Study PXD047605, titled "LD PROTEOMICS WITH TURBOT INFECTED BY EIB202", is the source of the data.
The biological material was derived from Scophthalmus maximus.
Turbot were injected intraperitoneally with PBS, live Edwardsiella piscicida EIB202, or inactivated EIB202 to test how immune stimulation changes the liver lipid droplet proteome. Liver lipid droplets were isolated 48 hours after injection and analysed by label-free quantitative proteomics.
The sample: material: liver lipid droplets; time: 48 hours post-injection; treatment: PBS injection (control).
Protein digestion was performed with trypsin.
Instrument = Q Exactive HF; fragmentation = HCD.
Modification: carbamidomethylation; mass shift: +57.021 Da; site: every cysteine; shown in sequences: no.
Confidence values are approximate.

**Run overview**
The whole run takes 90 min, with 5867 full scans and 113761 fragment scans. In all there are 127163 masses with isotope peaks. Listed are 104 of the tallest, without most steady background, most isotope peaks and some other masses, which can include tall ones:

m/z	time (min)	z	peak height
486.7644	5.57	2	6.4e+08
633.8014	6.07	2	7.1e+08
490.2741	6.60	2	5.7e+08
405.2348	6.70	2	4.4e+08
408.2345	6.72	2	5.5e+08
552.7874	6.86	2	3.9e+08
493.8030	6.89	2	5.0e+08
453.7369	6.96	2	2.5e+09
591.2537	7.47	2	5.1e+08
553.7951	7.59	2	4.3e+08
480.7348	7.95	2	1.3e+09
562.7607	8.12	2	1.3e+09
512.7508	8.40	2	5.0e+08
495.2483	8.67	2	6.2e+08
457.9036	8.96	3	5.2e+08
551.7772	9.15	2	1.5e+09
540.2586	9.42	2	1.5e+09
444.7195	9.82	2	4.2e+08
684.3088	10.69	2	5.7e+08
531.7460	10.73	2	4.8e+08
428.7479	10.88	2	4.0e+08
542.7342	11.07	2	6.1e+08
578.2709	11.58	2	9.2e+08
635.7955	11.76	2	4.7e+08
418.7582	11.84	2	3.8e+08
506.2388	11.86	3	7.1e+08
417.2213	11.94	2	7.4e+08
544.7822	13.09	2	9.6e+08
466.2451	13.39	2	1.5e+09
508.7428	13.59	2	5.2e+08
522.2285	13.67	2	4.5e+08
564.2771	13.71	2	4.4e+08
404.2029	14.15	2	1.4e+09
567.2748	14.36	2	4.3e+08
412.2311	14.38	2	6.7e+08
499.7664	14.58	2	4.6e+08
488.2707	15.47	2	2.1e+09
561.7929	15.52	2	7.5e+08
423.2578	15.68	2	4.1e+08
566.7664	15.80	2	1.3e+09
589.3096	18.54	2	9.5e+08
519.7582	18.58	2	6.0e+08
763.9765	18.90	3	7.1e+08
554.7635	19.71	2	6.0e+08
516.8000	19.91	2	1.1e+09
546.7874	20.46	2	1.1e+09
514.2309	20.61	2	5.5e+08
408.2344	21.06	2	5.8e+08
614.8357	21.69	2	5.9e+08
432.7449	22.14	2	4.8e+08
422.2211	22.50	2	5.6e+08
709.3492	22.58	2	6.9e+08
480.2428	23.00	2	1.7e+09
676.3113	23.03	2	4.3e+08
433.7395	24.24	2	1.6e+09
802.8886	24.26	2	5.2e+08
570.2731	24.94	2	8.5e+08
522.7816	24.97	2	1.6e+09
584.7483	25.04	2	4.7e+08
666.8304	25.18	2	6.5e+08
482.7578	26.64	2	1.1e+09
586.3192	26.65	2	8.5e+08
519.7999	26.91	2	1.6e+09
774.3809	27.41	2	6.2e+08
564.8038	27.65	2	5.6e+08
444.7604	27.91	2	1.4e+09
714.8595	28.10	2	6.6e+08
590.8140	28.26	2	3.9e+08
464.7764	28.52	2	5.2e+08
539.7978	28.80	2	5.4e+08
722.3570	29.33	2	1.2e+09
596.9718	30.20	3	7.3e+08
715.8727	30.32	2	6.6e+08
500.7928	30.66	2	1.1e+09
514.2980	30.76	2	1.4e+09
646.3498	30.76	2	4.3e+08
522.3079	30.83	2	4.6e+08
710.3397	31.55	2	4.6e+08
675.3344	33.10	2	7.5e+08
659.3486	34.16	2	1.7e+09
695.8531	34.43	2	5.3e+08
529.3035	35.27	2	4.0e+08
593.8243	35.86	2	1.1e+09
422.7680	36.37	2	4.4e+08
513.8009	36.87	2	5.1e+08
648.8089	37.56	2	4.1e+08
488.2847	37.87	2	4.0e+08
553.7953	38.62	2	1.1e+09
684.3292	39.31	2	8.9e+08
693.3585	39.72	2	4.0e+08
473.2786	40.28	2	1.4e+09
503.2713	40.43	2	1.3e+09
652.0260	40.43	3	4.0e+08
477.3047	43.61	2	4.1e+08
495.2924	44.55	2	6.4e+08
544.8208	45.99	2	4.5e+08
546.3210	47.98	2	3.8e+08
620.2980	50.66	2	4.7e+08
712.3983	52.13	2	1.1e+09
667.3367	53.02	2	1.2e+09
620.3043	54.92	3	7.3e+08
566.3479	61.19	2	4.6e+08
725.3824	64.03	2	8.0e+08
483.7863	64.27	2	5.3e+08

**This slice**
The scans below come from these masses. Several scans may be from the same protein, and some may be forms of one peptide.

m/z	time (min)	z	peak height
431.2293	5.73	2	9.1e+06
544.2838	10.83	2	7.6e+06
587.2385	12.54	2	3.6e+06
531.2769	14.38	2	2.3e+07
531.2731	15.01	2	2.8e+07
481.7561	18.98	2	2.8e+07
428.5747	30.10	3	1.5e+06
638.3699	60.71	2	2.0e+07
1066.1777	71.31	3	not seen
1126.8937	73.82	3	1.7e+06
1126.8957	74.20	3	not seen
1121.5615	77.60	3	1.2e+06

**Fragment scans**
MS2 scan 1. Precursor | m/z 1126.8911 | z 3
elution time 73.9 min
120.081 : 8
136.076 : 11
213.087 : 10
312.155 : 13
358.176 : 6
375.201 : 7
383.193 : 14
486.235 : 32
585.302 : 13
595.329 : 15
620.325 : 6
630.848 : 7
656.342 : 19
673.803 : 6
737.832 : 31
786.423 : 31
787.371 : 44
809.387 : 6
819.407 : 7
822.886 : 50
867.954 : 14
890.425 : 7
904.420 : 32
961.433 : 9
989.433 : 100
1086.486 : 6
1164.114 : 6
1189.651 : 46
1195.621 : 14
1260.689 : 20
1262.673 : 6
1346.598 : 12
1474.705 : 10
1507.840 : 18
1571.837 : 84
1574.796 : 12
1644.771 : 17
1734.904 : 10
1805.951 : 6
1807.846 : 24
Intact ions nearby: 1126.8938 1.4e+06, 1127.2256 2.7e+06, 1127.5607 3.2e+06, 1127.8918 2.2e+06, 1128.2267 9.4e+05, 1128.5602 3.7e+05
Marked peaks: 989.433 -> b9; 1571.837 -> y15; 822.886 -> b15++; 1189.651 -> y11; 787.371 -> b14++; 486.235 -> internal PPYQ; 904.420 -> b16++; 786.423 -> y15++; 737.832 -> b13++; 1807.846 -> b16; 1260.689 -> y12; 656.342 -> internal PPYQVA; 1507.840 -> y15-CH4SO; 1644.771 -> b15; 595.329 -> y11++; 867.954 -> y16++; 1195.621 -> y22++; 383.193 -> internal PDVA; 585.302 -> internal PPYQV; 312.155 -> internal PDV; 1346.598 -> b12; 136.076 -> Y immonium; 1734.904 -> y16; 213.087 -> internal PD; 961.433 -> a9; 120.081 -> F immonium; 630.848 -> y12++; 620.325 -> y6; 673.803 -> b12++; 358.176 -> internal PPY; 1086.486 -> b10; 1805.951 -> y17
Putative IDs:
  RPEEGESGFPPYQVAYPDVAPVM[Oxidation]LLSEASVK (prob. 90%)
Source protein: MOSC domain-containing protein (A0A8D3DW71)

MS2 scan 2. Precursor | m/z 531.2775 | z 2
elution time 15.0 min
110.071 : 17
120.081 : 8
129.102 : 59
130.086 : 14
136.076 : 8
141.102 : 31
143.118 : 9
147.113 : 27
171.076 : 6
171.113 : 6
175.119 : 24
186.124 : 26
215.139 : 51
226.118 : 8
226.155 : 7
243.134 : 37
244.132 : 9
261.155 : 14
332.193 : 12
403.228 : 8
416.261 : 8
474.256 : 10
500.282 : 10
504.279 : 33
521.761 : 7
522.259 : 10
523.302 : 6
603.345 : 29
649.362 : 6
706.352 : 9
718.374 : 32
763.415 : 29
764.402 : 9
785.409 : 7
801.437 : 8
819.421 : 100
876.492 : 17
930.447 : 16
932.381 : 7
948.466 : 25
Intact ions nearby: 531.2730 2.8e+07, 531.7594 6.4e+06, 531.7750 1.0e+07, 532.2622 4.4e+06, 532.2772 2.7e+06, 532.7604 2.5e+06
Marked peaks: 819.421 -> y7; 215.139 -> a2; 243.134 -> b2; 504.279 -> y4; 718.374 -> y6; 603.345 -> y5; 948.466 -> y8; 175.119 -> y1; 930.447 -> y8-H2O; 244.132 -> y4-NH3++; 403.228 -> y3
Putative IDs:
  LETDVTVER (prob. 99%)
Source protein: MOSC domain-containing protein (A0A8D3DW71)

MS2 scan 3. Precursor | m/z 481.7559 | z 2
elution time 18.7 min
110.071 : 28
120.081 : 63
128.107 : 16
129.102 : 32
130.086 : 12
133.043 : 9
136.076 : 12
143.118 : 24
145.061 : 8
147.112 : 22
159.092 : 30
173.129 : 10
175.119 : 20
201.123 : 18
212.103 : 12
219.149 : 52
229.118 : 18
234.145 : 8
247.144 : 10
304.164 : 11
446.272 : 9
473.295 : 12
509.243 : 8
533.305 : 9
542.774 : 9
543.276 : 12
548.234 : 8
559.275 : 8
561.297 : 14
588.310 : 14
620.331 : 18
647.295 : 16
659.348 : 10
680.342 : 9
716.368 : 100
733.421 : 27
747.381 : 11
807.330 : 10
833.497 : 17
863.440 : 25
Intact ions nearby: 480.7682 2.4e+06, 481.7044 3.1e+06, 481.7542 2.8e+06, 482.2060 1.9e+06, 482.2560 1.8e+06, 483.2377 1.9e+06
Marked peaks: 716.368 -> y7; 120.081 -> F immonium; 219.149 -> a2; 863.440 -> y8; 175.119 -> y1; 201.123 -> internal DI-CO; 229.118 -> internal DI; 588.310 -> y5; 304.164 -> b3; 659.348 -> y6; 247.144 -> b2
Putative IDs:
  VFGADIQGR (prob. 99%)
Source protein: MOSC domain-containing protein (A0A8D3DW71)

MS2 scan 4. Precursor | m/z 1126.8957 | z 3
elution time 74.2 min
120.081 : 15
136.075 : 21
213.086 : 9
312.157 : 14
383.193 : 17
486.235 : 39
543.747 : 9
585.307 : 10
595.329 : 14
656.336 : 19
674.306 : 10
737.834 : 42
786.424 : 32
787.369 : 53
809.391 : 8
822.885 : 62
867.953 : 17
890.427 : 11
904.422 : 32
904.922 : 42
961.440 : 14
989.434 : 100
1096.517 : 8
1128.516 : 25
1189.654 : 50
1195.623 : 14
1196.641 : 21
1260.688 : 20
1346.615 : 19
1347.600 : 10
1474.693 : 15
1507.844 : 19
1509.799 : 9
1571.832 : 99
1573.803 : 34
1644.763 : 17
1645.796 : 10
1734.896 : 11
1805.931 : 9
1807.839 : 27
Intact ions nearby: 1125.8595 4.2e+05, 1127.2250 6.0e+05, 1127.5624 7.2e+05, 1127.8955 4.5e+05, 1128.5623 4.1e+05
The same precursor as scan 1 and at about the same time. Shared peaks include scan 1's y11++, y12, y15, y15++, y16, y16++, y17 and y22++.
Marked peaks: 989.434 -> b9; 1571.832 -> y15; 822.885 -> b15++; 787.369 -> b14++; 1189.654 -> y11; 904.922 -> b16++ iso1; 737.834 -> b13++; 486.235 -> internal PPYQ; 786.424 -> y15++; 904.422 -> b16++; 1807.839 -> b16; 136.075 -> Y immonium; 1260.688 -> y12; 1346.615 -> b12; 656.336 -> internal PPYQVA; 1507.844 -> y15-CH4SO; 867.953 -> y16++; 383.193 -> internal PDVA; 1644.763 -> b15; 120.081 -> F immonium; 1195.623 -> y22++; 595.329 -> y11++; 961.440 -> a9; 312.157 -> internal PDV; 1734.896 -> y16; 585.307 -> internal PPYQV; 1805.931 -> y17; 543.747 -> b10++; 213.086 -> internal PD
Putative IDs:
  RPEEGESGFPPYQVAYPDVAPVM[Oxidation]LLSEASVK (prob. 90%)
Source protein: MOSC domain-containing protein (A0A8D3DW71)

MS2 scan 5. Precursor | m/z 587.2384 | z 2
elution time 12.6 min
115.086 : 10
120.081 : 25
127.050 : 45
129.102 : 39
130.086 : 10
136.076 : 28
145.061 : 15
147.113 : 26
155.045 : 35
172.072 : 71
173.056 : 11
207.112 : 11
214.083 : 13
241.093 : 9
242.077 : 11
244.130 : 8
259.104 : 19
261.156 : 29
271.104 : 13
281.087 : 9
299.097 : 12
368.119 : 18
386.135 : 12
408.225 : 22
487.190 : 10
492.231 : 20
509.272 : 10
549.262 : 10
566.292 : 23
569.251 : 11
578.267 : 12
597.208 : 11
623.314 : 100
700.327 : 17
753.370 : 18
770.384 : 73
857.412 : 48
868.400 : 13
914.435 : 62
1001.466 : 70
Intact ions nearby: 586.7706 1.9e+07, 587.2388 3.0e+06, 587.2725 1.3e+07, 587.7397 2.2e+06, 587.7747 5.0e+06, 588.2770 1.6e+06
Marked peaks: 597.208 -> y4
Putative IDs:
  [Gln->pyro-Glu]-QPDGPVM[Oxidation]DCR (prob. 35%)
Source protein: MOSC domain-containing protein (A0A8D3DW71), if the peptide is right
Apparently also in the isolation window: GNSGSFGGTFNK (2+, m/z 586.77): 147.113 -> y1; 172.072 -> b2; 259.104 -> b3; 261.156 -> y2; 408.225 -> y3; 509.272 -> y4; 566.292 -> y5; 623.314 -> y6; 770.384 -> y7; 857.412 -> y8; 914.435 -> y9; 1001.466 -> y10

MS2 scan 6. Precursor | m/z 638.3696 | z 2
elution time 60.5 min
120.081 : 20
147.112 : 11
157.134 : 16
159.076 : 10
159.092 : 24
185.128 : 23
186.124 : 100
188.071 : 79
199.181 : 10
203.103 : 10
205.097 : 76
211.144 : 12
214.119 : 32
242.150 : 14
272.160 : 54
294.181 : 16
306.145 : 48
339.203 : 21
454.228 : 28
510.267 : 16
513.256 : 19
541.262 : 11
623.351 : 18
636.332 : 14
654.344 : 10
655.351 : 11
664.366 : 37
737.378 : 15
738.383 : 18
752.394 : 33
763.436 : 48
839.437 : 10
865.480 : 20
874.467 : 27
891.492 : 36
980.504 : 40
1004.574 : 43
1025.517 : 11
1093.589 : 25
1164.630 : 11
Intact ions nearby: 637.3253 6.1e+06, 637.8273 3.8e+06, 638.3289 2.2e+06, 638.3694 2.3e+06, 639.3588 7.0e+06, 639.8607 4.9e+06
Marked peaks: 272.160 -> b3; 763.436 -> y7; 1004.574 -> y9; 664.366 -> y6; 891.492 -> y8; 874.467 -> y8-NH3; 120.081 -> F immonium; 865.480 -> b9-H2O; 294.181 -> y2; 147.112 -> y1; 159.076 -> b2
Putative IDs:
  TGILQVGDVVFK (prob. 99%)
Source protein: MOSC domain-containing protein (A0A8D3DW71)
Apparently also in the isolation window: LALDLEIATYR (2+, m/z 639.36): 185.128 -> b2; 510.267 -> y4; 623.351 -> y5; 752.394 -> y6; 980.504 -> y8; 1093.589 -> y9; 1164.630 -> y10

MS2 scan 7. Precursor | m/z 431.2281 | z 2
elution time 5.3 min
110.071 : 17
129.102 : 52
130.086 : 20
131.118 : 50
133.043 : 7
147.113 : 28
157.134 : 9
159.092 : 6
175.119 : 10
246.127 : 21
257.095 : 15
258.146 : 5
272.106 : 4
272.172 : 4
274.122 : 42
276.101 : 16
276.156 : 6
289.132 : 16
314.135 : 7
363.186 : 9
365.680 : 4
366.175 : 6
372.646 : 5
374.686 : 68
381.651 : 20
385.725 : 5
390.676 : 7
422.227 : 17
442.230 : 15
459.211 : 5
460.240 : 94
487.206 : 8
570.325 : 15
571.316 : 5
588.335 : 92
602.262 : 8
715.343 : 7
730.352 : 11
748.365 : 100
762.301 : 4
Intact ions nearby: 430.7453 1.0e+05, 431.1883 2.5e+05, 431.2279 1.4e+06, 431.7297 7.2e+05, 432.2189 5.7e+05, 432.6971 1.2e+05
Marked peaks: 748.365 -> y6; 460.240 -> y4; 588.335 -> y5; 374.686 -> y6++; 129.102 -> y1-H2O; 274.122 -> b2; 147.113 -> y1; 246.127 -> a2; 130.086 -> y1-NH3; 422.227 -> precursor-H2O++; 289.132 -> internal CK; 570.325 -> y5-H2O; 442.230 -> y4-H2O; 730.352 -> y6-H2O; 363.186 -> y3; 314.135 -> internal PSE; 133.043 -> C(cam) immonium; 715.343 -> b6; 276.156 -> y2; 366.175 -> y6-NH3++; 258.146 -> y2-H2O; 365.680 -> y6-H2O++
Putative IDs:
  LCKPSEK (prob. 99%)
Source protein: MOSC domain-containing protein (A0A8D3DW71)

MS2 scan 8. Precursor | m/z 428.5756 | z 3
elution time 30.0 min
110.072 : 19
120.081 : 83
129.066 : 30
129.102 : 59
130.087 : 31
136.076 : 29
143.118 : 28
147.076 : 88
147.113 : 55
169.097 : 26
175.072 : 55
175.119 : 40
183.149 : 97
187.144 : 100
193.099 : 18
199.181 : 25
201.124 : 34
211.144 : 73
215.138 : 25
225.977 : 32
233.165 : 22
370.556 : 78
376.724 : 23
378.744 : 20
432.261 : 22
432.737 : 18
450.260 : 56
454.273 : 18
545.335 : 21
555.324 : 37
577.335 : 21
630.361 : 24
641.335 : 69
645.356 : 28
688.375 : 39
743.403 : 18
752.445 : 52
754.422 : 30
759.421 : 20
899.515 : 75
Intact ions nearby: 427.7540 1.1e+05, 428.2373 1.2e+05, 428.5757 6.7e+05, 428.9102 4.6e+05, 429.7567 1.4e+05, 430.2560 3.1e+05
Marked peaks: 147.076 -> a2; 120.081 -> F immonium; 370.556 -> y10+++; 899.515 -> y8; 129.102 -> y1-H2O; 450.260 -> y8++; 175.072 -> b2; 147.113 -> y1; 752.445 -> y7; 555.324 -> y10++; 130.087 -> y1-NH3; 376.724 -> y7++; 110.072 -> H immonium; 454.273 -> y4
Putative IDs:
  SSPLFGQLHAVK (prob. 90%)
Source protein: MOSC domain-containing protein (A0A8D3DW71)

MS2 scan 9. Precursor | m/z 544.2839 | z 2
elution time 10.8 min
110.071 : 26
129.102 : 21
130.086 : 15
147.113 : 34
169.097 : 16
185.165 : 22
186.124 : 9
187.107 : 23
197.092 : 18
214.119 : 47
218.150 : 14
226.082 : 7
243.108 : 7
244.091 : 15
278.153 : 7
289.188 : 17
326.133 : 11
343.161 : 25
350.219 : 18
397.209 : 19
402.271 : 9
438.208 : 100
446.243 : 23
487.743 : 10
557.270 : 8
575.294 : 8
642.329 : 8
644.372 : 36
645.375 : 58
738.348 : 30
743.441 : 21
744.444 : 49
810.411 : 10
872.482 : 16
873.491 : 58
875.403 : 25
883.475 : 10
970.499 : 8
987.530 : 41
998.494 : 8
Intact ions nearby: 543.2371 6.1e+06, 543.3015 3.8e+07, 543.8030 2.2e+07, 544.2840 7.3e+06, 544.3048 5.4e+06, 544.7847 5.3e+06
Marked peaks: 438.208 -> y7++; 147.113 -> y1; 738.348 -> y6; 110.071 -> H immonium; 875.403 -> y7; 446.243 -> y4; 185.165 -> a2; 129.102 -> y1-H2O; 350.219 -> b3; 130.086 -> y1-NH3; 810.411 -> b7; 487.743 -> y8++; 642.329 -> b5; 557.270 -> y5-H2O; 575.294 -> y5; 278.153 -> y2
Putative IDs:
  LVHYEPAMK (prob. 99%)
Source protein: MOSC domain-containing protein (A0A8D3DW71)
Apparently also in the isolation window: VNEVNQLAAK (2+, m/z 543.30): 214.119 -> b2; 218.150 -> y2; 289.188 -> y3; 343.161 -> b3; 402.271 -> y4; 644.372 -> y6; 743.441 -> y7; 872.482 -> y8

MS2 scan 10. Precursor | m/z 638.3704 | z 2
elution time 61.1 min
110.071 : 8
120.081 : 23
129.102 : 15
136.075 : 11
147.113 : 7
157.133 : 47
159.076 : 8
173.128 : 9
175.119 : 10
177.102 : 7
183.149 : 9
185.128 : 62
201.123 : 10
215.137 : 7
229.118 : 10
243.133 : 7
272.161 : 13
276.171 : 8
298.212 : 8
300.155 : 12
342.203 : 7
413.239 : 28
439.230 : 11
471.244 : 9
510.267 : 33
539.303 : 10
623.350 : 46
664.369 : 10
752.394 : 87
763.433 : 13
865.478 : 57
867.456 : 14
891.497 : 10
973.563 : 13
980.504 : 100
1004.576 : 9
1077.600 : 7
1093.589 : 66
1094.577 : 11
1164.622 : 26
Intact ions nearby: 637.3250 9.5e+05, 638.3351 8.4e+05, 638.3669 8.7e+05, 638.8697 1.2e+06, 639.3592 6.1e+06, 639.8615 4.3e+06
The same precursor as scan 6. Recurring here: that scan's b2, b3, y1, y6, y7, y8 and y9.
Marked peaks: 865.478 -> b9-H2O; 120.081 -> F immonium; 129.102 -> y1-H2O; 763.433 -> y7; 272.161 -> b3; 891.497 -> y8; 664.369 -> y6; 1004.576 -> y9; 276.171 -> y2-H2O; 159.076 -> b2; 147.113 -> y1
Putative IDs:
  TGILQVGDVVFK (prob. 99%)
Source protein: MOSC domain-containing protein (A0A8D3DW71)
Apparently also in the isolation window: LALDLEIATYR (2+, m/z 639.36): 175.119 -> y1; 185.128 -> b2; 298.212 -> b3; 413.239 -> b4; 439.230 -> y3; 510.267 -> y4; 623.350 -> y5; 752.394 -> y6; 980.504 -> y8; 1093.589 -> y9; 1164.622 -> y10

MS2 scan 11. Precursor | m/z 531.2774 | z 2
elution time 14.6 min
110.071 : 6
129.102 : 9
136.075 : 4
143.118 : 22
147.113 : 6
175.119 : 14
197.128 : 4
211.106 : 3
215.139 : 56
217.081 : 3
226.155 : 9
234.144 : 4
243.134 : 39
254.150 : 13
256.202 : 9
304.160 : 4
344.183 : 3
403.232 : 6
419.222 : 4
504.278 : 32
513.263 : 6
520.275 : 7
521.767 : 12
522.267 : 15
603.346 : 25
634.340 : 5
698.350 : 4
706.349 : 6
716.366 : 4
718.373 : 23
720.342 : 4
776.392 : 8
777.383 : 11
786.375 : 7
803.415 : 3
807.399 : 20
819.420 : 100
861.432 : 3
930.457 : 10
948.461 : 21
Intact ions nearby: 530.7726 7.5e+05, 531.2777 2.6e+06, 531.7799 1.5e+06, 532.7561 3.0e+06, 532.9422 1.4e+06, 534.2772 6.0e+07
Same precursor as scan 2 and at about the same time. Recurring here: that scan's b2, y1, y3, y4, y5, y6, y7 and y8.
Marked peaks: 819.420 -> y7; 215.139 -> a2; 243.134 -> b2; 504.278 -> y4; 603.346 -> y5; 718.373 -> y6; 948.461 -> y8; 522.267 -> precursor-H2O++; 175.119 -> y1; 930.457 -> y8-H2O; 403.232 -> y3; 304.160 -> y2; 344.183 -> b3; 217.081 -> internal TD
Putative IDs:
  LETDVTVER (prob. 99%)
Source protein: MOSC domain-containing protein (A0A8D3DW71)

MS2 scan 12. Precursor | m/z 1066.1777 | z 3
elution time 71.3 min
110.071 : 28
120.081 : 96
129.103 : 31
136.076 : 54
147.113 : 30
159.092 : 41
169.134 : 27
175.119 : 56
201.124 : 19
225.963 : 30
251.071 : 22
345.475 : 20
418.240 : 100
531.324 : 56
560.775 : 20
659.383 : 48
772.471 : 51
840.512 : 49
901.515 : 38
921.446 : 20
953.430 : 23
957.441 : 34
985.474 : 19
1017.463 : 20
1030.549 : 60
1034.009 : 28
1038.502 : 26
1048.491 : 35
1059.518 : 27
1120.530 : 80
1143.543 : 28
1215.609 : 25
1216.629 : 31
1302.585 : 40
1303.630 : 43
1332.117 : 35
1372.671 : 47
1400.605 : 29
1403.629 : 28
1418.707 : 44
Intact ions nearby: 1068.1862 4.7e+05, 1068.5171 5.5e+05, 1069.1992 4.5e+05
Marked peaks: 418.240 -> y4; 120.081 -> F immonium; 1030.549 -> y9; 531.324 -> y5; 175.119 -> y1; 772.471 -> y7; 840.512 -> b7; 659.383 -> y6; 1372.671 -> b12; 1418.707 -> y12; 159.092 -> W immonium; 901.515 -> y8; 1332.117 -> y23-H2O++; 1216.629 -> y10
Putative IDs:
  FRPNIVIGDCEAFEEDSWEELQIGSVR as its M+1 isotope (prob. 90%)
Source protein: MOSC domain-containing protein (A0A8D3DW71)

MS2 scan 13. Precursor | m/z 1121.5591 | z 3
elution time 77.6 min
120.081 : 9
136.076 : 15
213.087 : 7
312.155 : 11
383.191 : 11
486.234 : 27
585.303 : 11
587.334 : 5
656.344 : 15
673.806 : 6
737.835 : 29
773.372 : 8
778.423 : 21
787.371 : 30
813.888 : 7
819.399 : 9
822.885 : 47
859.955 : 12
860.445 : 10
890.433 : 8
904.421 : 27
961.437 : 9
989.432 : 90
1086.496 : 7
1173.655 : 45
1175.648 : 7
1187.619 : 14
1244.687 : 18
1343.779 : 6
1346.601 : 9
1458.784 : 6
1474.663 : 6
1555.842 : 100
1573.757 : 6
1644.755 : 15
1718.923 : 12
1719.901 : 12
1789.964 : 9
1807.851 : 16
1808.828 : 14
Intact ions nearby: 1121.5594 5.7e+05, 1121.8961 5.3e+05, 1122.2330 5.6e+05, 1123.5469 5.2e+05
Compared with scan 1, the neutral mass is about 16.00 Da lighter. The peaks in common include that scan's b12, b12++, b13++, b14++, b15, b15++, b16 and b16++. Moved by the same mass, divided by the ion's charge: scan 1's y11 to 1173.655, y11++ to 587.334, y12 to 1244.687, y15 to 1555.842, y15++ to 778.423.
Marked peaks: 1555.842 -> y15; 989.432 -> b9; 822.885 -> b15++; 1173.655 -> y11; 787.371 -> b14++; 737.835 -> b13++; 904.421 -> b16++; 486.234 -> internal PPYQ; 778.423 -> y15++; 1244.687 -> y12; 1807.851 -> b16; 136.076 -> Y immonium; 1644.755 -> b15; 656.344 -> internal PPYQVA; 1187.619 -> y22++; 1718.923 -> y16; 859.955 -> y16++; 585.303 -> internal PPYQV; 312.155 -> internal PDV; 383.191 -> internal PDVA; 1789.964 -> y17; 1346.601 -> b12; 120.081 -> F immonium; 961.437 -> a9; 1086.496 -> b10; 213.087 -> internal PD; 813.888 -> b15-H2O++; 673.806 -> b12++; 1474.663 -> b13; 1458.784 -> y14; 1343.779 -> y13; 1573.757 -> b14; 587.334 -> y11++
Putative IDs:
  RPEEGESGFPPYQVAYPDVAPVMLLSEASVK (prob. 90%)
Source protein: MOSC domain-containing protein (A0A8D3DW71)

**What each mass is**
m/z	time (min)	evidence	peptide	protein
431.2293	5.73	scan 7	LCKPSEK	MOSC domain-containing protein (A0A8D3DW71)
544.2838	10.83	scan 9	LVHYEPAMK	MOSC domain-containing protein (A0A8D3DW71)
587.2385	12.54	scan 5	[Gln->pyro-Glu]-QPDGPVM[Oxidation]DCR (only a guess)	MOSC domain-containing protein (A0A8D3DW71), if the peptide is right
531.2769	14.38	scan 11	LETDVTVER	MOSC domain-containing protein (A0A8D3DW71)
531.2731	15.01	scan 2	LETDVTVER	MOSC domain-containing protein (A0A8D3DW71)
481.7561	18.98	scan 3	VFGADIQGR	MOSC domain-containing protein (A0A8D3DW71)
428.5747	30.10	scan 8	SSPLFGQLHAVK	MOSC domain-containing protein (A0A8D3DW71)
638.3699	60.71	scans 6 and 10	TGILQVGDVVFK	MOSC domain-containing protein (A0A8D3DW71)
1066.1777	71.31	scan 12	FRPNIVIGDCEAFEEDSWEELQIGSVR as its M+1 isotope	MOSC domain-containing protein (A0A8D3DW71)
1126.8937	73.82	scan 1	RPEEGESGFPPYQVAYPDVAPVM[Oxidation]LLSEASVK	MOSC domain-containing protein (A0A8D3DW71)
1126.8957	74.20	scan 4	RPEEGESGFPPYQVAYPDVAPVM[Oxidation]LLSEASVK	MOSC domain-containing protein (A0A8D3DW71)
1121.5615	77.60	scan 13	RPEEGESGFPPYQVAYPDVAPVMLLSEASVK	MOSC domain-containing protein (A0A8D3DW71)

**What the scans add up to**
- Scans 1, 2, 3, 4, 6, 7, 8, 9, 10, 11, 12 and 13: 8 peptides of MOSC domain-containing protein (A0A8D3DW71). These scans cover residues 168-176, 198-206, 209-239, 245-280, 316-322, 327-338 and 340-351 of its 354 residues. Scan 5 may belong here too.